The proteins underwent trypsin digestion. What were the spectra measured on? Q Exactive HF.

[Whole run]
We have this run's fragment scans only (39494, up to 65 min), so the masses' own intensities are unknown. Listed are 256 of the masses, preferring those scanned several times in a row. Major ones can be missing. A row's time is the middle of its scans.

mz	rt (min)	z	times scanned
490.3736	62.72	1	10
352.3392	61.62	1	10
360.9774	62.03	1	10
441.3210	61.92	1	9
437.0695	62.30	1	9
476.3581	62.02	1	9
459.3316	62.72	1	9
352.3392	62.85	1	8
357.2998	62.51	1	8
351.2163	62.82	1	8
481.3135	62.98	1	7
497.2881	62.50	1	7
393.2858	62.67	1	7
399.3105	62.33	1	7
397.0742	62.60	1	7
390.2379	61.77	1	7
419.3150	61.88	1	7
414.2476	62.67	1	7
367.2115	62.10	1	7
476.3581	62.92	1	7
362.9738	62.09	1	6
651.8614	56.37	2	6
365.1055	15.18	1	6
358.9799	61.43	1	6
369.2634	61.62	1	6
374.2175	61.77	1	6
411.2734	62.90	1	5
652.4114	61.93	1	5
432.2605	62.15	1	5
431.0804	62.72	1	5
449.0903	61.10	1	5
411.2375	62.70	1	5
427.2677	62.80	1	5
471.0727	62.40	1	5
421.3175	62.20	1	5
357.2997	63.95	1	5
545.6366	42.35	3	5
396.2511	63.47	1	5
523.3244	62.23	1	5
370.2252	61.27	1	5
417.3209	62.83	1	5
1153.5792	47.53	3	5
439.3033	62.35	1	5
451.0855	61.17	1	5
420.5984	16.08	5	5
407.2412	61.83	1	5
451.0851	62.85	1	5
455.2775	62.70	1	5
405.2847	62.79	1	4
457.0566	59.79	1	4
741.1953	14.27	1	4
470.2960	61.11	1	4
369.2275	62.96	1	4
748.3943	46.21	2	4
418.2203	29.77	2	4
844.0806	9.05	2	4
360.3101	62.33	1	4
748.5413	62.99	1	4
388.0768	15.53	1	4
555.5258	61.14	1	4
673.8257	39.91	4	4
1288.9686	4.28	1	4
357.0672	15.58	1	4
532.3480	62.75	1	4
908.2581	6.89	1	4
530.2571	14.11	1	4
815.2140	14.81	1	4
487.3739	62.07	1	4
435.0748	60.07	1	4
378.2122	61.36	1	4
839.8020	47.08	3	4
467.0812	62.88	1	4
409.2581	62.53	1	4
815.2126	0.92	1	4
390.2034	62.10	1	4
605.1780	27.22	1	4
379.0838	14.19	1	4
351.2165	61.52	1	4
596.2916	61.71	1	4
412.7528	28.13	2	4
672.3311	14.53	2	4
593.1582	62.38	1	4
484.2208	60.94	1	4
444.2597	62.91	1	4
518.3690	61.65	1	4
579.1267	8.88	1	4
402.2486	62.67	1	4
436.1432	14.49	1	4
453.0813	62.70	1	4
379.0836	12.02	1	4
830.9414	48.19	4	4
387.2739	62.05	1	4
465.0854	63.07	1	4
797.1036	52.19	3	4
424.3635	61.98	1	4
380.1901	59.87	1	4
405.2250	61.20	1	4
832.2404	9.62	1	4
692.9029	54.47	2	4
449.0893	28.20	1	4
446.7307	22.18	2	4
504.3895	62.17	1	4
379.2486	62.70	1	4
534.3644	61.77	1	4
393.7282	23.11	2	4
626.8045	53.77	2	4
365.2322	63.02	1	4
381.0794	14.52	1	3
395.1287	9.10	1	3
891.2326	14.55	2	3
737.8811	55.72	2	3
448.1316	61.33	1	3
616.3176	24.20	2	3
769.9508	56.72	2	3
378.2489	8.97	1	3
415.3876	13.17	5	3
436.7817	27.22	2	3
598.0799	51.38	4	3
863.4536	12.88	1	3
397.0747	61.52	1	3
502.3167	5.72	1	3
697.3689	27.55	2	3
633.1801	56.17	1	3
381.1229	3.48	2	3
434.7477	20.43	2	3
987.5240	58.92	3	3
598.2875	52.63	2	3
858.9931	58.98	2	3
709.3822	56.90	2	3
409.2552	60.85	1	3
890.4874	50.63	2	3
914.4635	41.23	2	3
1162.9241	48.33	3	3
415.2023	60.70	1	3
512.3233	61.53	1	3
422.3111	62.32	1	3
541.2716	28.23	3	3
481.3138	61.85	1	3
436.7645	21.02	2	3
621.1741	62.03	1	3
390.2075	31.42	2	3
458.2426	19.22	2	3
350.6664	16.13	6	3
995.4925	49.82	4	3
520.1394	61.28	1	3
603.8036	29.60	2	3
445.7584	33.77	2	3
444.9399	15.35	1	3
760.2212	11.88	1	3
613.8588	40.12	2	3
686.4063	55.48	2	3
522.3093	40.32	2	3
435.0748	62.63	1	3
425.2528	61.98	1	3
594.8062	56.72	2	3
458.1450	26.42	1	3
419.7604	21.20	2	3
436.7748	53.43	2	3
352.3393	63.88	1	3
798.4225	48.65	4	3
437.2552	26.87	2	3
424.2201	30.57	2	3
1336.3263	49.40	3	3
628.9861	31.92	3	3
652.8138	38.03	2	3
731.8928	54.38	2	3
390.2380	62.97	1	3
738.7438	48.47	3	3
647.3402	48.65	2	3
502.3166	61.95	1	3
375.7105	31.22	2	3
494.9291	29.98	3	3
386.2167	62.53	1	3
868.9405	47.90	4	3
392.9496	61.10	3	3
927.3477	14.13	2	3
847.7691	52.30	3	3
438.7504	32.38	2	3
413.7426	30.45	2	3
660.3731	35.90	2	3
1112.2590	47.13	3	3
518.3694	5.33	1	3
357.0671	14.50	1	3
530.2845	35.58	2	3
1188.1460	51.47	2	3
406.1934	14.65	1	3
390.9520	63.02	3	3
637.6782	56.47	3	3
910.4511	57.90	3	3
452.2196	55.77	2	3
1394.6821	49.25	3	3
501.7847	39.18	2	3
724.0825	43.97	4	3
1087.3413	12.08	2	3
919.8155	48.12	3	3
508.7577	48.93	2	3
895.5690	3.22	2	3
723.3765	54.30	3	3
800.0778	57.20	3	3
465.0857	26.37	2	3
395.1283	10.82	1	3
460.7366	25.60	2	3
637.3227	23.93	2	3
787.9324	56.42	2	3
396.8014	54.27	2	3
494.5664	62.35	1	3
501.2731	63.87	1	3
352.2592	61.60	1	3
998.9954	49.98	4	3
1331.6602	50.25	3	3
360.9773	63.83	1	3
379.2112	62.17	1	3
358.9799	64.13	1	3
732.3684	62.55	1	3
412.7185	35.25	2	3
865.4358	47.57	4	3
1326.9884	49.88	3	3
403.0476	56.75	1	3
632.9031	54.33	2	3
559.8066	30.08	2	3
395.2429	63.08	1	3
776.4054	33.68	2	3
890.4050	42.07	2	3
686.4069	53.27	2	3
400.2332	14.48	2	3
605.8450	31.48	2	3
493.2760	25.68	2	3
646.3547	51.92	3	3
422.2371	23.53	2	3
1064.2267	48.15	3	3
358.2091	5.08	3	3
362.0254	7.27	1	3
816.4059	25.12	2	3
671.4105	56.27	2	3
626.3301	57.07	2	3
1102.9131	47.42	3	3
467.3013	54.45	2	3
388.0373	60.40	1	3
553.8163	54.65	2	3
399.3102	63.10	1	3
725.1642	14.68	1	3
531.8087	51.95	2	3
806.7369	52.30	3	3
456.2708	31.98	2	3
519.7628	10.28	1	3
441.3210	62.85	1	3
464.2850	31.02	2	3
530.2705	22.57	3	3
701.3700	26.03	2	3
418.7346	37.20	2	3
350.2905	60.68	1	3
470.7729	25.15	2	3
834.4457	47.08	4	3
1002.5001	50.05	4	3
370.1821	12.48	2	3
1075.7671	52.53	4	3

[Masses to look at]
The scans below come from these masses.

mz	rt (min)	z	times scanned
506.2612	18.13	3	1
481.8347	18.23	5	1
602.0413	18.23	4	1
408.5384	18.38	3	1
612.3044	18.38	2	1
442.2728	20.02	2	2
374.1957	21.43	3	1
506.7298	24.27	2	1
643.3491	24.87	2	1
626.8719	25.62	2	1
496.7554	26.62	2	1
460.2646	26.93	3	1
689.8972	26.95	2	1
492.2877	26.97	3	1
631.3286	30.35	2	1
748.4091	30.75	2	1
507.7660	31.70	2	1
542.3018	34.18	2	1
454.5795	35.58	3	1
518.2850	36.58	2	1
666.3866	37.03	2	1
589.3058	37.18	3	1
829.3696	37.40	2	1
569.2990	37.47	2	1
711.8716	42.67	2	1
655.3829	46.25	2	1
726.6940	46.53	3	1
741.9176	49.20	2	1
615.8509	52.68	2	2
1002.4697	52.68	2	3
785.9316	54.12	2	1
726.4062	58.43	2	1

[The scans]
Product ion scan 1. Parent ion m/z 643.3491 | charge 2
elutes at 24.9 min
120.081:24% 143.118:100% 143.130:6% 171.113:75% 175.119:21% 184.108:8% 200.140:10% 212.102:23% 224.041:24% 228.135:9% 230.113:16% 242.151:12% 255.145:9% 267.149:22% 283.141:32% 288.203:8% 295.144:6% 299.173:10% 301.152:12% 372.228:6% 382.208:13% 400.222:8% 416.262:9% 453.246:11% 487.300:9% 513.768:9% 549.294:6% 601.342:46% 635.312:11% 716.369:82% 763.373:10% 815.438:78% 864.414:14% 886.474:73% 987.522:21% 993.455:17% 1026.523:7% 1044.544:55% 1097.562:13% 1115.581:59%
Best candidate: AVAGTAVDNAQLR
Reliability: 99%
Fragment matches: 143.12 is a(2); 171.11 is b(2); 175.12 is y(1); 212.10 is internal-AGT-18; 228.14 is internal-VAG; 230.11 is internal-AGT; 242.15 is b(3); 288.20 is y(2); 299.17 is b(4); 301.15 is internal-AGTA; 382.21 is b(5)-18; 400.22 is b(5); 416.26 is y(3); 453.25 is b(6)-18; 487.30 is y(4); 513.77 is y(10)-18^2; 549.29 is y(11)-18^2; 601.34 is y(5); 716.37 is y(6); 815.44 is y(7); 886.47 is y(8); 987.52 is y(9); 1044.54 is y(10); 1097.56 is y(11)-18; 1115.58 is y(11)
Likely co-fragmented peptide: FFETQSSTGQR (2+, m/z 644.30): 295.14 is b(2); 635.31 is y(6); 763.37 is y(7); 864.41 is y(8); 993.46 is y(9)

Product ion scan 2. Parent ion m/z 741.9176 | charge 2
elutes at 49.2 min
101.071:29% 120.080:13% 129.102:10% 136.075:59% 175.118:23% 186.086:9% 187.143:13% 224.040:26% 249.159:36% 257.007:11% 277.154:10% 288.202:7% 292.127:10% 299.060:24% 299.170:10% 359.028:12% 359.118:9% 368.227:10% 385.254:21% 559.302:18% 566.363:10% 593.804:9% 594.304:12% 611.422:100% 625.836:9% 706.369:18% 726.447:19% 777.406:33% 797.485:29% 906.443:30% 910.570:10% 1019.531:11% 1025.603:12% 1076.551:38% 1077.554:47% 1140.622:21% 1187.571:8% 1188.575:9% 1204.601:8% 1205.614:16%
Best candidate: LTQDDLADPLLLR
Reliability: 90%
Fragment matches: 101.07 is imm(Q); 175.12 is y(1); 187.14 is a(2); 288.20 is y(2); 359.12 is internal-QDD; 611.42 is y(5); 625.84 is y(11)-18^2; 726.45 is y(6); 797.49 is y(7); 910.57 is y(8); 1025.60 is y(9); 1140.62 is y(10)

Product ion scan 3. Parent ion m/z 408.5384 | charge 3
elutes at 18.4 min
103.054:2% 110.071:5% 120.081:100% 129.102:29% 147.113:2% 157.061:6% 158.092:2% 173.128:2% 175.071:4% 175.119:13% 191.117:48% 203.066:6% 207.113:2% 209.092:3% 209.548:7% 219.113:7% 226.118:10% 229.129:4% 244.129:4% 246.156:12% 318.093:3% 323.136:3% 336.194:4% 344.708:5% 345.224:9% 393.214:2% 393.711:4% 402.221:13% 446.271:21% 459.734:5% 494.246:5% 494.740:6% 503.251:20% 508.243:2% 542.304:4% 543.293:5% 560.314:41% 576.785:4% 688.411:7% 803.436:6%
Best candidate: AFSDDKNTVAR
Reliability: 99%
Fragment matches: 120.08 is imm(F); 158.09 is y(1)-17; 175.07 is internal-SD-28; 175.12 is y(1); 191.12 is a(2); 203.07 is internal-SD; 219.11 is b(2); 229.13 is y(2)-17; 244.13 is internal-DK; 246.16 is y(2); 318.09 is internal-SDD; 336.19 is y(6)-17^2; 344.71 is y(6)^2; 345.22 is y(3); 393.21 is y(7)-18^2; 393.71 is y(7)-17^2; 402.22 is y(7)^2; 446.27 is y(4); 459.73 is y(8)^2; 494.25 is y(9)-18^2; 494.74 is y(9)-17^2; 503.25 is y(9)^2; 542.30 is y(5)-18; 543.29 is y(5)-17; 560.31 is y(5); 576.79 is y(10)^2; 688.41 is y(6); 803.44 is y(7)

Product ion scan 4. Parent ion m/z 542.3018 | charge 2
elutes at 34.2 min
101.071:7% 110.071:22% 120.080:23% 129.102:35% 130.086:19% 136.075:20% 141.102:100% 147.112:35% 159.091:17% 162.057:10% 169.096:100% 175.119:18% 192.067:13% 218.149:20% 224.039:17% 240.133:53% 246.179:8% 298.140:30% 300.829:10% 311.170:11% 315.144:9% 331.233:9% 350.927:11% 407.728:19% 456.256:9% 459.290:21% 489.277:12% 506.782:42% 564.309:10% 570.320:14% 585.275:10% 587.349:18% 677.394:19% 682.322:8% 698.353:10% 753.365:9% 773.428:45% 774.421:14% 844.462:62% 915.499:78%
Best candidate: APAAWQQLAK
Reliability: 99%
Fragment matches: 101.07 is imm(Q); 129.10 is y(1)-18; 130.09 is y(1)-17; 141.10 is a(2); 147.11 is y(1); 159.09 is imm(W); 169.10 is b(2); 218.15 is y(2); 240.13 is b(3); 311.17 is b(4); 315.14 is internal-WQ; 331.23 is y(3); 459.29 is y(4); 506.78 is y(9)^2; 570.32 is y(5)-17; 587.35 is y(5); 753.37 is b(7); 773.43 is y(6); 844.46 is y(7); 915.50 is y(8)

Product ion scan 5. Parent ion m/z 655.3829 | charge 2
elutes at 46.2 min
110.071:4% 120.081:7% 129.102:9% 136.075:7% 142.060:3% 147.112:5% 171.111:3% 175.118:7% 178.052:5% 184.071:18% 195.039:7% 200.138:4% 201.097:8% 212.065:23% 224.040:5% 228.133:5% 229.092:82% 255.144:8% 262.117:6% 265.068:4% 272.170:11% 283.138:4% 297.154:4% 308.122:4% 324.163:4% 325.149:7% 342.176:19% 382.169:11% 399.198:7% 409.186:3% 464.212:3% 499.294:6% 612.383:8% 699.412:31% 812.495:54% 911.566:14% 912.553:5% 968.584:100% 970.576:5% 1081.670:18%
Best candidate: NNIGVISLNLPR
Reliability: 65%
Next best: NNLGVISLNLPR [30%]
Fragment matches for the first candidate: 171.11 is internal-IG; 175.12 is y(1); 200.14 is internal-NI-28; 201.10 is a(2); 212.07 is b(2)-17; 228.13 is internal-NI; 229.09 is b(2); 255.14 is y(2)-17; 272.17 is y(2); 324.16 is b(3)-18; 325.15 is b(3)-17; 342.18 is b(3); 382.17 is b(4)-17; 399.20 is b(4); 499.29 is y(4); 612.38 is y(5); 699.41 is y(6); 812.50 is y(7); 911.57 is y(8); 968.58 is y(9); 1081.67 is y(10)

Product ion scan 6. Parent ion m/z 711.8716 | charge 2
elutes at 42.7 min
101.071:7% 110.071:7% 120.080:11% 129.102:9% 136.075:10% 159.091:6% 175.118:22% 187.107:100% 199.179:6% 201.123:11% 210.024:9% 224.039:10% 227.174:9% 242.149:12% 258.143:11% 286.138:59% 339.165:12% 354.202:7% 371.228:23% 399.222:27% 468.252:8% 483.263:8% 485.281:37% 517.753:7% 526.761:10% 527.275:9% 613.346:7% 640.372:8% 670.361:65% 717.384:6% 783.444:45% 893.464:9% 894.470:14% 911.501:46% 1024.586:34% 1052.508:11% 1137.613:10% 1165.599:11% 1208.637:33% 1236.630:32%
Best candidate: SRPYLFSNSLAPA
Reliability: 45%
Fragment matches: 120.08 is imm(F); 136.08 is imm(Y); 187.11 is y(2); 258.14 is y(3); 371.23 is y(4); 517.75 is b(9)-18^2; 526.76 is b(9)^2; 1052.51 is b(9); 1165.60 is b(10); 1208.64 is a(11); 1236.63 is b(11)

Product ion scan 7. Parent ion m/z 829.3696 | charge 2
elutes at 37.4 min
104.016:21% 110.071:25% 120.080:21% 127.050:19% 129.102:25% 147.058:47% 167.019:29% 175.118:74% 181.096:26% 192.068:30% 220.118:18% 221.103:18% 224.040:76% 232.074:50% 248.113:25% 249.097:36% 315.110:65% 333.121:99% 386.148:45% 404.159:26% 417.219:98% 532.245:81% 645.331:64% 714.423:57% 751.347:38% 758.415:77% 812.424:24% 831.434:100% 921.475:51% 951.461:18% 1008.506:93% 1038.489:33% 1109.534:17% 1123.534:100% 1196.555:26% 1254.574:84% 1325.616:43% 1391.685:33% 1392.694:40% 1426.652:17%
Best candidate: C[+71.0371]GTAMDSYLIDNQR
Reliability: 90%
Fragment matches: 147.06 is a(1); 175.12 is y(1); 232.07 is b(2); 315.11 is b(3)-18; 333.12 is b(3); 386.15 is b(4)-18; 404.16 is b(4); 417.22 is y(3); 532.25 is y(4); 645.33 is y(5); 758.42 is y(6); 921.48 is y(7); 1008.51 is y(8); 1123.53 is y(9); 1254.57 is y(10); 1325.62 is y(11); 1426.65 is y(12)

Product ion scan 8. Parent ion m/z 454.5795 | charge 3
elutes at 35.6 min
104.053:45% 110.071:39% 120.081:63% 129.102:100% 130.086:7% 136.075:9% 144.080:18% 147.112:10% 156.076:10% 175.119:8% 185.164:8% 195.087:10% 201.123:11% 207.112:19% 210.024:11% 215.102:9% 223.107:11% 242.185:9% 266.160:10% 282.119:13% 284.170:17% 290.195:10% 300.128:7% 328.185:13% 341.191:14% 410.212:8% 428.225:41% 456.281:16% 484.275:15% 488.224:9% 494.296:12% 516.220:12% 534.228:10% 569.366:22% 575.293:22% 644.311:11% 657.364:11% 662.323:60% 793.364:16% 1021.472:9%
Best candidate: LKVDLMSFSGHK
Reliability: 99%
Fragment matches: 104.05 is imm(M); 110.07 is imm(H); 120.08 is imm(F); 129.10 is y(1)-18; 130.09 is y(1)-17; 147.11 is y(1); 195.09 is internal-GH; 215.10 is internal-VD; 242.19 is b(2); 266.16 is y(2)-18; 282.12 is internal-SGH; 284.17 is y(2); 328.19 is internal-VDL; 341.19 is y(3); 410.21 is y(4)-18; 428.23 is y(4); 456.28 is b(4); 569.37 is b(5); 575.29 is y(5); 644.31 is y(6)-18; 662.32 is y(6); 793.36 is y(7); 1021.47 is y(9)

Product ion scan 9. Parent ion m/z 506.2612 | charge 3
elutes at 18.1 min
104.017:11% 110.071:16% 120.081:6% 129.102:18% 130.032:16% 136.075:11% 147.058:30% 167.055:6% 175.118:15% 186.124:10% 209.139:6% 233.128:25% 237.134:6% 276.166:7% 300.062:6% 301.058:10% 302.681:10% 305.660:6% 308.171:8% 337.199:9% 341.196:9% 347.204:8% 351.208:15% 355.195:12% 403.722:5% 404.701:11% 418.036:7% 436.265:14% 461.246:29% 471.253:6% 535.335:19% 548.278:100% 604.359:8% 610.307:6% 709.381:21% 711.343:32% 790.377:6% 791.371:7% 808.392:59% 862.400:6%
Best candidate: KAHVVC[+71.0371]PYSNATR
Reliability: 90%
Fragment matches: 110.07 is imm(H); 136.08 is imm(Y); 175.12 is y(1); 209.14 is internal-HV-28; 237.13 is internal-HV; 276.17 is y(2); 308.17 is internal-AHV; 337.20 is b(3); 347.20 is y(3); 355.20 is b(6)^2; 403.72 is b(7)^2; 404.70 is y(7)^2; 436.27 is b(4); 461.25 is y(4); 535.34 is b(5); 548.28 is y(5); 709.38 is b(6); 711.34 is y(6); 790.38 is y(7)-18; 791.37 is y(7)-17; 808.39 is y(7)

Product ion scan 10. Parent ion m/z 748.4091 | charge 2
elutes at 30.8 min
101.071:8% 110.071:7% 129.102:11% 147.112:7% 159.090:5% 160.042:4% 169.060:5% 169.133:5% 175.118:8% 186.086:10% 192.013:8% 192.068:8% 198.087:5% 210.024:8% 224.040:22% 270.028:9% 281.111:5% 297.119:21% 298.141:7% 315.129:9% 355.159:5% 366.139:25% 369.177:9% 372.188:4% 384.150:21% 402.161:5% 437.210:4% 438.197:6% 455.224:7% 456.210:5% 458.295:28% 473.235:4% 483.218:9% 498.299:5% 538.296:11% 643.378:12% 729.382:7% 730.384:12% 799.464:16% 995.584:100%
Best candidate: EGQSVPVGVGQPTLK
Reliability: 99%
Fragment matches: 101.07 is imm(Q); 129.10 is y(1)-18; 147.11 is y(1); 169.06 is b(2)-18; 186.09 is internal-GQ; 297.12 is b(3)-18; 315.13 is b(3); 372.19 is internal-GQSV; 384.15 is b(4)-18; 402.16 is b(4); 458.30 is y(4); 483.22 is b(5)-18; 498.30 is y(10)^2; 538.30 is internal-PVGVGQ; 643.38 is y(6); 799.46 is y(8); 995.58 is y(10)

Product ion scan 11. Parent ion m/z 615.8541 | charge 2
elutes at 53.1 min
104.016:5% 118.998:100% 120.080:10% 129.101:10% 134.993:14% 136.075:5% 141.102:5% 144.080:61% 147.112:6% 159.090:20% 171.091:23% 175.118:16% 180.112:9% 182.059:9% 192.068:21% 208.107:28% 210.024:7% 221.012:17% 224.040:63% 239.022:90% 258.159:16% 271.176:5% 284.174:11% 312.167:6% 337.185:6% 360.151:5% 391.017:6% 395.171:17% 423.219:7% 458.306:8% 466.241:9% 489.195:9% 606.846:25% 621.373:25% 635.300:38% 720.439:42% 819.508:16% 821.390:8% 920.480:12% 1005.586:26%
Best candidate: QPWVVYGLLR
Reliability: 99%
Fragment matches: 136.08 is imm(Y); 159.09 is imm(W); 175.12 is y(1); 208.11 is b(2)-18; 271.18 is y(2)-17; 395.17 is b(3)-17; 458.31 is y(4); 606.85 is prec-18^2; 621.37 is y(5); 720.44 is y(6); 819.51 is y(7); 1005.59 is y(8)

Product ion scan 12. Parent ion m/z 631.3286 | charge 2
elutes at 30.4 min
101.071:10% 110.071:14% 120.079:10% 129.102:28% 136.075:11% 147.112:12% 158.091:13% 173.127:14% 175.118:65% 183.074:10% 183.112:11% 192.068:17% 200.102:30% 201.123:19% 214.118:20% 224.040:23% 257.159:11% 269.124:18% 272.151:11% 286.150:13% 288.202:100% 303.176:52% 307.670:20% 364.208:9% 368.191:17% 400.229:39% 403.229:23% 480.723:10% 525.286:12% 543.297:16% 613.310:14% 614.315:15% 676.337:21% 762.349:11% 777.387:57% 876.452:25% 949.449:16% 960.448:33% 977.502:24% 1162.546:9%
Best candidate: VGGATVTFEPGAR
Reliability: 99%
Fragment matches: 120.08 is imm(F); 129.10 is a(2); 158.09 is y(1)-17; 173.13 is internal-TV-28; 175.12 is y(1); 183.11 is internal-TV-18; 201.12 is internal-TV; 214.12 is b(3); 286.15 is y(3)-17; 303.18 is y(3); 368.19 is b(5)-18; 400.23 is y(4); 676.34 is y(6); 777.39 is y(7); 876.45 is y(8); 977.50 is y(9)

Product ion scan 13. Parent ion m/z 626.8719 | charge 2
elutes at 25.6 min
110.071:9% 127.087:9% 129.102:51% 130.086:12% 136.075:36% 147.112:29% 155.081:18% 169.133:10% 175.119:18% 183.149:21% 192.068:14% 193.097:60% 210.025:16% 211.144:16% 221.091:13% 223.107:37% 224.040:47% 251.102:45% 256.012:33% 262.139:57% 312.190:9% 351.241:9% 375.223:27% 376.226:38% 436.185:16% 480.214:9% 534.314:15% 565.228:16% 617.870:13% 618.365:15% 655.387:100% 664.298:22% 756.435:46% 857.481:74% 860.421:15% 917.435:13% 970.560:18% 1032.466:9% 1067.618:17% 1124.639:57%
Best candidate: KGPLTTPVGGGIR
Reliability: 99%
Fragment matches: 175.12 is y(1); 312.19 is internal-PLT; 534.31 is y(11)^2; 617.87 is prec-18^2; 655.39 is y(7); 756.44 is y(8); 857.48 is y(9); 970.56 is y(10); 1067.62 is y(11); 1124.64 is y(12)

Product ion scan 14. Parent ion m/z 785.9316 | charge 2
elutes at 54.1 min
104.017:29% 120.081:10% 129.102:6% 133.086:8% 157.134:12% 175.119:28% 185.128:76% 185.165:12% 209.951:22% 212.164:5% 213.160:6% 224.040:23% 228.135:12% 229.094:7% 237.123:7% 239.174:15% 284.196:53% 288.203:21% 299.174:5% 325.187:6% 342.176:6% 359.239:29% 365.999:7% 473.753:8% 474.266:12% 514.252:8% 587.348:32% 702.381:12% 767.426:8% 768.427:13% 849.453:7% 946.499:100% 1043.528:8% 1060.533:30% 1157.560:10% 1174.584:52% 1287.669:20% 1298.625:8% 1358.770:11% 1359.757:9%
Best candidate: LAVINNPFDIDAIR
Reliability: 99%
Fragment matches: 120.08 is imm(F); 157.13 is a(2); 175.12 is y(1); 185.13 is b(2); 185.17 is internal-VI-28; 213.16 is internal-VI; 228.14 is internal-IN; 229.09 is internal-NN; 284.20 is b(3); 288.20 is y(2); 342.18 is internal-INN; 359.24 is y(3); 473.75 is y(8)^2; 474.27 is y(4); 587.35 is y(5); 702.38 is y(6); 849.45 is y(7); 946.50 is y(8); 1060.53 is y(9); 1157.56 is y(10)-17; 1174.58 is y(10); 1287.67 is y(11)

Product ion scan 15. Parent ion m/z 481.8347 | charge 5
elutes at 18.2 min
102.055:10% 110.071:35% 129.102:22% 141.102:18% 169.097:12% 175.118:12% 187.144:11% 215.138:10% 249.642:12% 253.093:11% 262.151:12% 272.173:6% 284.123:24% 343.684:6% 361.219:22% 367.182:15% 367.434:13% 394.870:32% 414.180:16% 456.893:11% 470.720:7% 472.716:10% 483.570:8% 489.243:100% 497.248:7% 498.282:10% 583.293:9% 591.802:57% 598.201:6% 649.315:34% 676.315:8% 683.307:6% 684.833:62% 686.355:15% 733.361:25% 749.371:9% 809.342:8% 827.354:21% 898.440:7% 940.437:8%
Best candidate: TKHDSEELPADQRPDTSHVSR
Reliability: 99%
Fragment matches: 102.06 is imm(E); 110.07 is imm(H); 141.10 is internal-PA-28; 169.10 is internal-PA; 175.12 is y(1); 249.64 is y(4)^2; 253.09 is internal-HD; 262.15 is y(2); 284.12 is internal-PAD; 343.68 is y(6)^2; 361.22 is y(3); 394.87 is y(10)^3; 414.18 is b(7)^2; 456.89 is y(12)^3; 470.72 is b(8)^2; 489.24 is y(13)^3; 497.25 is internal-DQRP; 498.28 is y(4); 583.29 is y(10)-17^2; 591.80 is y(10)^2; 649.32 is y(11)^2; 676.32 is b(12)^2; 684.83 is y(12)^2; 686.36 is y(6); 733.36 is y(13)^2; 809.34 is b(7)-18; 827.35 is b(7); 898.44 is y(8); 940.44 is b(8)

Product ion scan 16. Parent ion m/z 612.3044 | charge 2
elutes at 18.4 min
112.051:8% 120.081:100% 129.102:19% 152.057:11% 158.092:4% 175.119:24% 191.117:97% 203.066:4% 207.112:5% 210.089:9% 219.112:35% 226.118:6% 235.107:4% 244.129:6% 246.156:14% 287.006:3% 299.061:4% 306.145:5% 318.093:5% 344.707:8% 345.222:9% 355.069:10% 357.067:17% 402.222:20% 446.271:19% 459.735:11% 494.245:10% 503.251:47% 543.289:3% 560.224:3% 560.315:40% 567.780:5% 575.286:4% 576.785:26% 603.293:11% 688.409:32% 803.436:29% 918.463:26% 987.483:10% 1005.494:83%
The same neutral mass as scan 3, at another charge and at about the same time. Recurring here: scan 3's y(5), y(6), y(6)^2, y(7), y(7)^2, y(8)^2, y(9)^2 and y(10)^2.
Best candidate: AFSDDKNTVAR
Reliability: 99%
Fragment matches: 120.08 is imm(F); 158.09 is y(1)-17; 175.12 is y(1); 191.12 is a(2); 203.07 is internal-SD; 207.11 is internal-FS-28; 219.11 is b(2); 235.11 is internal-FS; 244.13 is internal-DK; 246.16 is y(2); 306.15 is b(3); 318.09 is internal-SDD; 344.71 is y(6)^2; 345.22 is y(3); 402.22 is y(7)^2; 446.27 is y(4); 459.74 is y(8)^2; 494.25 is y(9)-18^2; 503.25 is y(9)^2; 543.29 is y(5)-17; 560.32 is y(5); 567.78 is y(10)-18^2; 576.79 is y(10)^2; 603.29 is prec-18^2; 688.41 is y(6); 803.44 is y(7); 918.46 is y(8); 987.48 is y(9)-18; 1005.49 is y(9)

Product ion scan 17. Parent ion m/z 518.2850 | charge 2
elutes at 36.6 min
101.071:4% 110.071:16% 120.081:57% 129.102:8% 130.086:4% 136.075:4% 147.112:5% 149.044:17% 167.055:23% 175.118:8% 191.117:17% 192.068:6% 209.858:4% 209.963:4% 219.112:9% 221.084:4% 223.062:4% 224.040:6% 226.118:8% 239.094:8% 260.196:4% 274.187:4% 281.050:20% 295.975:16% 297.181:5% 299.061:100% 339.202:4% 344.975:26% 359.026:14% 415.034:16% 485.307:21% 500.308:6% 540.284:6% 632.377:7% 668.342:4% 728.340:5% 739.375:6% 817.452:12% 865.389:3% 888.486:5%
Best candidate: FAGQFPQLK
Reliability: 99%
Fragment matches: 101.07 is imm(Q); 120.08 is imm(F); 129.10 is y(1)-18; 130.09 is y(1)-17; 147.11 is y(1); 191.12 is a(2); 219.11 is b(2); 260.20 is y(2); 339.20 is internal-PQL; 485.31 is y(4); 632.38 is y(5); 817.45 is y(7); 888.49 is y(8)

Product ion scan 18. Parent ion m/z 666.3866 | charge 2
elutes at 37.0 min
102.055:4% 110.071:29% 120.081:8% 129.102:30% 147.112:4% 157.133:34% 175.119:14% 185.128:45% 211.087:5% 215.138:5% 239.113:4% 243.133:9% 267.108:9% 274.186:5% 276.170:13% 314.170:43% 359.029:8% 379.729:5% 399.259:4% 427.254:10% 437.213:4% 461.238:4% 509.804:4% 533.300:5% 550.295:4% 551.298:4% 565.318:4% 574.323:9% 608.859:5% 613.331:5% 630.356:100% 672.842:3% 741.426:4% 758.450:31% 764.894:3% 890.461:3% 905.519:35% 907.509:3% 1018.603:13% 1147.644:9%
Best candidate: ALELFKPGTSIR
Reliability: 99%
Fragment matches: 102.06 is imm(E); 120.08 is imm(F); 157.13 is a(2); 175.12 is y(1); 185.13 is b(2); 215.14 is internal-LE-28; 243.13 is internal-LE; 276.17 is internal-FK; 314.17 is b(3); 379.73 is y(7)^2; 399.26 is a(4); 427.25 is b(4); 509.80 is y(9)^2; 533.30 is y(5); 565.32 is y(10)-18^2; 574.32 is b(5); 613.33 is y(6)-17; 630.36 is y(6); 741.43 is y(7)-17; 758.45 is y(7); 905.52 is y(8); 1018.60 is y(9); 1147.64 is y(10)

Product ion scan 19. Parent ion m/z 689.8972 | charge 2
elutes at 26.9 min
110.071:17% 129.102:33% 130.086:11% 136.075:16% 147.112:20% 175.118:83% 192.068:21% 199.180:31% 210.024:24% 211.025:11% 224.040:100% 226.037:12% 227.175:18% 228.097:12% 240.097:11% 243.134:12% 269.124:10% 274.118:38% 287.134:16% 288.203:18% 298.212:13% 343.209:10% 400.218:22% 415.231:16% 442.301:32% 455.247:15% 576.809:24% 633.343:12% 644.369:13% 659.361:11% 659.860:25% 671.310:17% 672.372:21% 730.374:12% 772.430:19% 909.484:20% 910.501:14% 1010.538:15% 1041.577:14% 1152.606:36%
Best candidate: IIAATHQNLELR
Reliability: 99%
Fragment matches: 110.07 is imm(H); 175.12 is y(1); 199.18 is a(2); 227.18 is b(2); 243.13 is internal-LE; 288.20 is y(2); 298.21 is b(3); 400.22 is y(3)-17; 455.25 is y(7)^2; 576.81 is y(10)^2; 633.34 is y(11)^2; 644.37 is y(5); 772.43 is y(6); 909.48 is y(7); 1010.54 is y(8); 1152.61 is y(10)

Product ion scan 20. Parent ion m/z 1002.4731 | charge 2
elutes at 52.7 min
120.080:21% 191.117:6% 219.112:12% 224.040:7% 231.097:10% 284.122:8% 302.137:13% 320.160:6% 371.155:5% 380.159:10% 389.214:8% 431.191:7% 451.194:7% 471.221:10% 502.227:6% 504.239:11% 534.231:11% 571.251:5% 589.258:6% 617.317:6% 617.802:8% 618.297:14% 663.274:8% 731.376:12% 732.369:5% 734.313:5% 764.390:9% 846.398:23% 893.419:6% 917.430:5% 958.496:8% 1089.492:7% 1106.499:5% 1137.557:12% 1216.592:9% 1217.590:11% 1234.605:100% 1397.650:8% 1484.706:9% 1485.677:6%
Best candidate: FATEASYPPFEFIDAGNK
Reliability: 99%
Fragment matches: 120.08 is imm(F); 191.12 is a(2); 219.11 is b(2); 231.10 is internal-TE; 320.16 is b(3); 389.21 is y(4); 431.19 is b(4)-18; 471.22 is internal-PPFE; 502.23 is b(5)-18; 504.24 is y(5); 589.26 is b(6)-18; 617.32 is y(6); 617.80 is y(11)^2; 731.38 is internal-PPFEFI; 764.39 is y(7); 893.42 is y(8); 1137.56 is y(10); 1216.59 is y(11)-18; 1217.59 is y(11)-17; 1234.61 is y(11); 1397.65 is y(12); 1484.71 is y(13)

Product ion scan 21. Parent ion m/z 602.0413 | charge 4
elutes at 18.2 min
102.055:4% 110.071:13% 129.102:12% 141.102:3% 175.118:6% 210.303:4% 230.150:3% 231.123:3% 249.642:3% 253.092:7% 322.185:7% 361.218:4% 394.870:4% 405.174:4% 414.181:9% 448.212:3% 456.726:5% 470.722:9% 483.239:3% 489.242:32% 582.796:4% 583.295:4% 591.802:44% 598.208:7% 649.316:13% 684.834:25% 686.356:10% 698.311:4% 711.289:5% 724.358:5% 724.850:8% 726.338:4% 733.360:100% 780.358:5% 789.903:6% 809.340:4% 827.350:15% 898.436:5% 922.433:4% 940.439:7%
The same neutral mass as scan 15, at another charge and at about the same time. Recurring here: scan 15's y(6), y(8), y(10)^2, y(10)^3, y(11)^2, y(12)^2, y(13)^2 and y(13)^3.
Best candidate: TKHDSEELPADQRPDTSHVSR
Reliability: 99%
Fragment matches: 102.06 is imm(E); 110.07 is imm(H); 175.12 is y(1); 230.15 is b(2); 249.64 is y(4)^2; 253.09 is internal-HD; 361.22 is y(3); 394.87 is y(10)^3; 405.17 is b(7)-18^2; 414.18 is b(7)^2; 470.72 is b(8)^2; 489.24 is y(13)^3; 582.80 is y(10)-18^2; 583.30 is y(10)-18^2 iso1; 591.80 is y(10)^2; 649.32 is y(11)^2; 684.83 is y(12)^2; 686.36 is y(6); 698.31 is b(6); 724.36 is y(13)-18^2; 724.85 is y(13)-17^2; 733.36 is y(13)^2; 789.90 is y(14)^2; 809.34 is b(7)-18; 827.35 is b(7); 898.44 is y(8); 922.43 is b(8)-18; 940.44 is b(8)

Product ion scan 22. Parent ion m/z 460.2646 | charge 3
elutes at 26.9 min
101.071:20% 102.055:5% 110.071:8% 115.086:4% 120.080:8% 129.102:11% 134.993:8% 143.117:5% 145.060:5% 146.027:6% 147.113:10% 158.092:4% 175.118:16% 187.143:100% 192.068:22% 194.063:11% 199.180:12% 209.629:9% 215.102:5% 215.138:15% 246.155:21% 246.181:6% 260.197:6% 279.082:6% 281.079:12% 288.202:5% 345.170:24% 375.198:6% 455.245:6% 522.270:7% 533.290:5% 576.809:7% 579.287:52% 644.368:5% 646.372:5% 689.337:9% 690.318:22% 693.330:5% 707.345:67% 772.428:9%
The same neutral mass as scan 19, at another charge and at about the same time. Shared peaks include that scan's y(1), y(2), y(5), y(6), y(7)^2 and y(10)^2.
Best candidate: IIAATHQNLELR
Reliability: 90%
Fragment matches: 101.07 is imm(Q); 102.06 is imm(E); 110.07 is imm(H); 158.09 is y(1)-17; 175.12 is y(1); 199.18 is a(2); 288.20 is y(2); 455.25 is y(7)^2; 576.81 is y(10)^2; 644.37 is y(5); 772.43 is y(6)

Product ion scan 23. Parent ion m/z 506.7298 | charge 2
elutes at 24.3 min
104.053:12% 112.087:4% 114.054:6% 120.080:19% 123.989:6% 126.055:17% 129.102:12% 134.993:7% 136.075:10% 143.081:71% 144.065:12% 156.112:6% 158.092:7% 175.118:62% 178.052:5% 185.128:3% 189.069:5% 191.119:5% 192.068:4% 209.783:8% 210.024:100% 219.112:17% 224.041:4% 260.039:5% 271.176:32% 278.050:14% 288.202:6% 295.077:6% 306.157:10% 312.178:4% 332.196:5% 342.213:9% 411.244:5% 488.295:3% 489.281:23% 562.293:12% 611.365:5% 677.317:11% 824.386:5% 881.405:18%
Best candidate: MGFDSQTAR
Reliability: 99%
Fragment matches: 104.05 is imm(M); 112.09 is imm(R-17); 120.08 is imm(F); 158.09 is y(1)-17; 175.12 is y(1); 189.07 is b(2); 562.29 is y(5); 677.32 is y(6); 824.39 is y(7); 881.41 is y(8)

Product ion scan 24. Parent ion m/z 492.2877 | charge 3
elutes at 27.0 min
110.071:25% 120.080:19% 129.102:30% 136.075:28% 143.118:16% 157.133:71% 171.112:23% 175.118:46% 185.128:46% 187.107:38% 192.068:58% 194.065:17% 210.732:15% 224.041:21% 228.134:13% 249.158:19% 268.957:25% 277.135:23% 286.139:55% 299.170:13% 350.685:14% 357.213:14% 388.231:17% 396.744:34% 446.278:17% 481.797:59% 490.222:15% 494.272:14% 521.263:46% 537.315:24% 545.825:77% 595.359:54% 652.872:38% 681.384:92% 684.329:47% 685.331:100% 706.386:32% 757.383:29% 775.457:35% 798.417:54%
Best candidate: LGDVQAVPGRPIPR
Reliability: 99%
Fragment matches: 143.12 is a(2); 171.11 is b(2); 175.12 is y(1); 228.13 is internal-VQ; 286.14 is b(3); 299.17 is internal-VQA; 388.23 is y(7)-17^2; 396.74 is y(7)^2; 446.28 is y(8)^2; 481.80 is y(9)^2; 537.32 is y(10)-17^2; 545.83 is y(10)^2; 595.36 is y(11)^2; 652.87 is y(12)^2; 681.38 is y(13)^2; 775.46 is y(7)-17

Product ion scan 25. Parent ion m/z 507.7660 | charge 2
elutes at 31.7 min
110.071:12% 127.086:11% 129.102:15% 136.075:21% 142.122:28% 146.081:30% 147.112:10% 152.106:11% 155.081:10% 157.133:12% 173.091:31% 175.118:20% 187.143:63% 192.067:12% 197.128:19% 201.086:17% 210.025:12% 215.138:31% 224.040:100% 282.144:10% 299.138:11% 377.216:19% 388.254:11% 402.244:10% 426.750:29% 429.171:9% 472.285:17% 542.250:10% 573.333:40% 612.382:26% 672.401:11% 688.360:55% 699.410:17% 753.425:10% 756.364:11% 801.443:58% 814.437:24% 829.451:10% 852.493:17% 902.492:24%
Best candidate: AEDSPLGGLR
Reliability: 99%
Fragment matches: 173.09 is a(2); 175.12 is y(1); 201.09 is b(2); 402.24 is y(4); 612.38 is y(6); 699.41 is y(7); 814.44 is y(8)

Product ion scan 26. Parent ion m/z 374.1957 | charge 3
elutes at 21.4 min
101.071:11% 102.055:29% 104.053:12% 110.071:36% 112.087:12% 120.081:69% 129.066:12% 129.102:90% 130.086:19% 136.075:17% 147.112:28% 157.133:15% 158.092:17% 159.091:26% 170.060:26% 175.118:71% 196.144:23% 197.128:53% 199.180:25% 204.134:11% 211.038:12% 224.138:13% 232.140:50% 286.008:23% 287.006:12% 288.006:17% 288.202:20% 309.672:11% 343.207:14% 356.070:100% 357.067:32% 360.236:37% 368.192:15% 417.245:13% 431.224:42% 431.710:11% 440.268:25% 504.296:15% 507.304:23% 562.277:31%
Best candidate: QLENEFKGR
Reliability: 99%
Fragment matches: 101.07 is a(1); 102.06 is imm(E); 112.09 is imm(R-17); 120.08 is imm(F); 158.09 is y(1)-17; 175.12 is y(1); 224.14 is b(2)-18; 232.14 is y(2); 309.67 is y(5)-18^2; 343.21 is y(3)-17; 360.24 is y(3); 368.19 is prec-18^3; 431.71 is y(7)-17^2; 507.30 is y(4)

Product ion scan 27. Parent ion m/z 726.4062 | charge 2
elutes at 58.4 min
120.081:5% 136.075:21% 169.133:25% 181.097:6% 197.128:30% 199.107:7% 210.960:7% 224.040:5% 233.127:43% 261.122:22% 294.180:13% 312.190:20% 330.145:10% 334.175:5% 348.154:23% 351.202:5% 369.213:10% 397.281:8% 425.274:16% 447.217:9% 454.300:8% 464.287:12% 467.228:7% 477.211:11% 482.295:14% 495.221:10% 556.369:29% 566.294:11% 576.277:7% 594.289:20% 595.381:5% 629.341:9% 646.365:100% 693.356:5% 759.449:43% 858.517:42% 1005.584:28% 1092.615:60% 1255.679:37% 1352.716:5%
Best candidate: VPYSFVIPLFGGR
Reliability: 99%
Fragment matches: 120.08 is imm(F); 136.08 is imm(Y); 169.13 is a(2); 197.13 is b(2); 233.13 is internal-PY-28; 261.12 is internal-PY; 330.15 is internal-PYS-18; 334.18 is internal-SFV; 348.15 is internal-PYS; 495.22 is internal-PYSF; 566.29 is a(5); 576.28 is b(5)-18; 594.29 is b(5); 629.34 is y(6)-17; 646.37 is y(6); 693.36 is b(6); 759.45 is y(7); 858.52 is y(8); 1005.58 is y(9); 1092.62 is y(10); 1255.68 is y(11)

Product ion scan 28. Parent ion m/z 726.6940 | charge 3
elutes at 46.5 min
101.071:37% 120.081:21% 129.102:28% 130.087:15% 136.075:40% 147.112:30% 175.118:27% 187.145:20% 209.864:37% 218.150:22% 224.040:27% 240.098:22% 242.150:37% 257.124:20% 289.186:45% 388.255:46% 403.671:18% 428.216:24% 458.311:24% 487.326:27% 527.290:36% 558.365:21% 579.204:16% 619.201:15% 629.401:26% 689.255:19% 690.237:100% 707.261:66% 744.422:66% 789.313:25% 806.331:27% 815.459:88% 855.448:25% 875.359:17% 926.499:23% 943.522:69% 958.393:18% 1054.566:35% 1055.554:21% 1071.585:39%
Best candidate: QDYDNAVSTLQQADAAVVAAK
Reliability: 99%
Fragment matches: 101.07 is a(1); 129.10 is y(1)-18; 130.09 is y(1)-17; 136.08 is imm(Y); 147.11 is y(1); 218.15 is y(2); 242.15 is internal-LQ; 257.12 is internal-QQ; 289.19 is y(3); 388.26 is y(4); 487.33 is y(5); 527.29 is y(11)-18^2; 558.37 is y(6); 619.20 is b(5)-17; 629.40 is y(7); 689.26 is b(6)-18; 690.24 is b(6)-17; 707.26 is b(6); 744.42 is y(8); 789.31 is b(7)-17; 806.33 is b(7); 815.46 is y(9); 875.36 is b(8)-18; 926.50 is y(10)-17; 943.52 is y(10); 1054.57 is y(11)-17; 1071.59 is y(11)

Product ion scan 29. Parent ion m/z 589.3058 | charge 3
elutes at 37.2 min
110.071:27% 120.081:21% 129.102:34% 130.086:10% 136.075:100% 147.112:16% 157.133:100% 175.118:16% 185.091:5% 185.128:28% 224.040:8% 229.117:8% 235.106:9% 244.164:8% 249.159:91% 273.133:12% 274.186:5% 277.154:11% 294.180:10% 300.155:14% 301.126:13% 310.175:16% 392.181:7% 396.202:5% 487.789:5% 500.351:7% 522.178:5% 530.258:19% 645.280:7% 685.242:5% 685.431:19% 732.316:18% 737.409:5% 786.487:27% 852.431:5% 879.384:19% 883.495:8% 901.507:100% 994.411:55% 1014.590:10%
Best candidate: HYLSLGDKDTASALFK
Reliability: 90%
Fragment matches: 110.07 is imm(H); 120.08 is imm(F); 129.10 is y(1)-18; 130.09 is y(1)-17; 136.08 is imm(Y); 147.11 is y(1); 273.13 is a(2); 277.15 is y(2)-17; 294.18 is y(2); 301.13 is b(2); 310.18 is y(6)-17^2; 396.20 is b(3)-18; 737.41 is y(7); 852.43 is y(8)
Likely co-fragmented peptide: AIDFSDGYYK (2+, m/z 589.77): 185.13 is b(2); 300.16 is b(3); 530.26 is y(4); 645.28 is y(5); 732.32 is y(6); 879.38 is y(7); 994.41 is y(8)

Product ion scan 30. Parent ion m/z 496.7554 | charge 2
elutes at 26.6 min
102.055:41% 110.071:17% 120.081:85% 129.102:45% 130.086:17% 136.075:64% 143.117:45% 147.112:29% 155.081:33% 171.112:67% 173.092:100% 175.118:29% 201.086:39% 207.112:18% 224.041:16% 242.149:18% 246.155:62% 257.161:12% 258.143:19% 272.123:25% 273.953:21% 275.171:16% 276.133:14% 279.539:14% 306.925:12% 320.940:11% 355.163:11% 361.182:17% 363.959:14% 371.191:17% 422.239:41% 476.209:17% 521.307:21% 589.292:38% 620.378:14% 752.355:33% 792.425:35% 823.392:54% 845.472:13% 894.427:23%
Best candidate: AEGDVVFQK
Reliability: 99%
Fragment matches: 102.06 is imm(E); 120.08 is imm(F); 129.10 is y(1)-18; 130.09 is y(1)-17; 147.11 is y(1); 173.09 is a(2); 201.09 is b(2); 257.16 is y(2)-18; 258.14 is y(2)-17; 272.12 is internal-GDV; 275.17 is y(2); 371.19 is internal-GDVV; 422.24 is y(3); 521.31 is y(4); 620.38 is y(5); 792.43 is y(7)

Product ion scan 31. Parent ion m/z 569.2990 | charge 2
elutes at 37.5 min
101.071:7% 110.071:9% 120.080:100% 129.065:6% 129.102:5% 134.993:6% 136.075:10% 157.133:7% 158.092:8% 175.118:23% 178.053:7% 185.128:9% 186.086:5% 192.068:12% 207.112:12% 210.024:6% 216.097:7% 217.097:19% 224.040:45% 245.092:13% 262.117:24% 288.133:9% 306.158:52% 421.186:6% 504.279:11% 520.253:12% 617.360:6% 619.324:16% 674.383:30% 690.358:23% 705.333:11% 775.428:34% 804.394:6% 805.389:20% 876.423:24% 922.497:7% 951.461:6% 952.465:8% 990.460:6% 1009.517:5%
Best candidate: GASFTGLSIER
Reliability: 99%
Fragment matches: 101.07 is a(2); 120.08 is imm(F); 129.07 is b(2); 158.09 is y(1)-17; 175.12 is y(1); 216.10 is b(3); 504.28 is y(4); 617.36 is y(5); 674.38 is y(6); 775.43 is y(7); 922.50 is y(8); 1009.52 is y(9)
Likely co-fragmented peptide: FNADAVVDMR (2+, m/z 569.27): 262.12 is b(2); 306.16 is y(2); 421.19 is y(3); 520.25 is y(4); 619.32 is y(5); 690.36 is y(6); 805.39 is y(7); 876.42 is y(8); 990.46 is y(9)

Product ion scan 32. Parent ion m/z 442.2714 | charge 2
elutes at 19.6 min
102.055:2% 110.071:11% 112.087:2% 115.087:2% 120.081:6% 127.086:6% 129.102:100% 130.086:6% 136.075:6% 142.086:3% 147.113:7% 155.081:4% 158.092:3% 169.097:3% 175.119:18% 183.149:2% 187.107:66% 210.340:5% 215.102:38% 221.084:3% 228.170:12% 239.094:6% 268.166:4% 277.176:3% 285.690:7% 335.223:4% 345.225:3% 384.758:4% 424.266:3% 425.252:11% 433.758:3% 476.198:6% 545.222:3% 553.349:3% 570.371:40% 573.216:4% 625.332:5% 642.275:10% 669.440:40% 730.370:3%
Best candidate: DVVKPGIR
Reliability: 85%
Fragment matches: 112.09 is imm(R-17); 127.09 is internal-PG-28; 155.08 is internal-PG; 158.09 is y(1)-17; 175.12 is y(1); 187.11 is a(2); 215.10 is b(2); 228.17 is internal-VK; 268.17 is internal-PGI; 277.18 is y(5)-17^2; 285.69 is y(5)^2; 335.22 is y(6)^2; 345.23 is y(3); 384.76 is y(7)^2; 424.27 is y(4)-18; 425.25 is y(4)-17; 433.76 is prec-17^2; 553.35 is y(5)-17; 570.37 is y(5); 669.44 is y(6)

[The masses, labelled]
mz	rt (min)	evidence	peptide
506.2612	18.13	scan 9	KAHVVC[+71.0371]PYSNATR
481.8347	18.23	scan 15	TKHDSEELPADQRPDTSHVSR
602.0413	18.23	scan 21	TKHDSEELPADQRPDTSHVSR
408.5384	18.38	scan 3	AFSDDKNTVAR
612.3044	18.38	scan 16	AFSDDKNTVAR
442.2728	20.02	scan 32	DVVKPGIR
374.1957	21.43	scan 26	QLENEFKGR
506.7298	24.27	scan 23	MGFDSQTAR
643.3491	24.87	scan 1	AVAGTAVDNAQLR
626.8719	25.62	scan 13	KGPLTTPVGGGIR
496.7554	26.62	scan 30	AEGDVVFQK
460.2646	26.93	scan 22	IIAATHQNLELR
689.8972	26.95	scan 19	IIAATHQNLELR
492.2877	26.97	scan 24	LGDVQAVPGRPIPR
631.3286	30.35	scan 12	VGGATVTFEPGAR
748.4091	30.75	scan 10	EGQSVPVGVGQPTLK
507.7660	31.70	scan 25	AEDSPLGGLR
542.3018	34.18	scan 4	APAAWQQLAK
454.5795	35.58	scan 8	LKVDLMSFSGHK
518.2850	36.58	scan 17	FAGQFPQLK
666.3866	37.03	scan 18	ALELFKPGTSIR
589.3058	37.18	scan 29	HYLSLGDKDTASALFK
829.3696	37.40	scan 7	C[+71.0371]GTAMDSYLIDNQR
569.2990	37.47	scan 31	GASFTGLSIER
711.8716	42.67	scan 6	SRPYLFSNSLAPA (only a guess)
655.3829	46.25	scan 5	NNIGVISLNLPR (I or L uncertain)
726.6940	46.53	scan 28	QDYDNAVSTLQQADAAVVAAK
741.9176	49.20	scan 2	LTQDDLADPLLLR
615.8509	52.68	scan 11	QPWVVYGLLR
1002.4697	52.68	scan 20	FATEASYPPFEFIDAGNK
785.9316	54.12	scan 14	LAVINNPFDIDAIR
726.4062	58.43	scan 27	VPYSFVIPLFGGR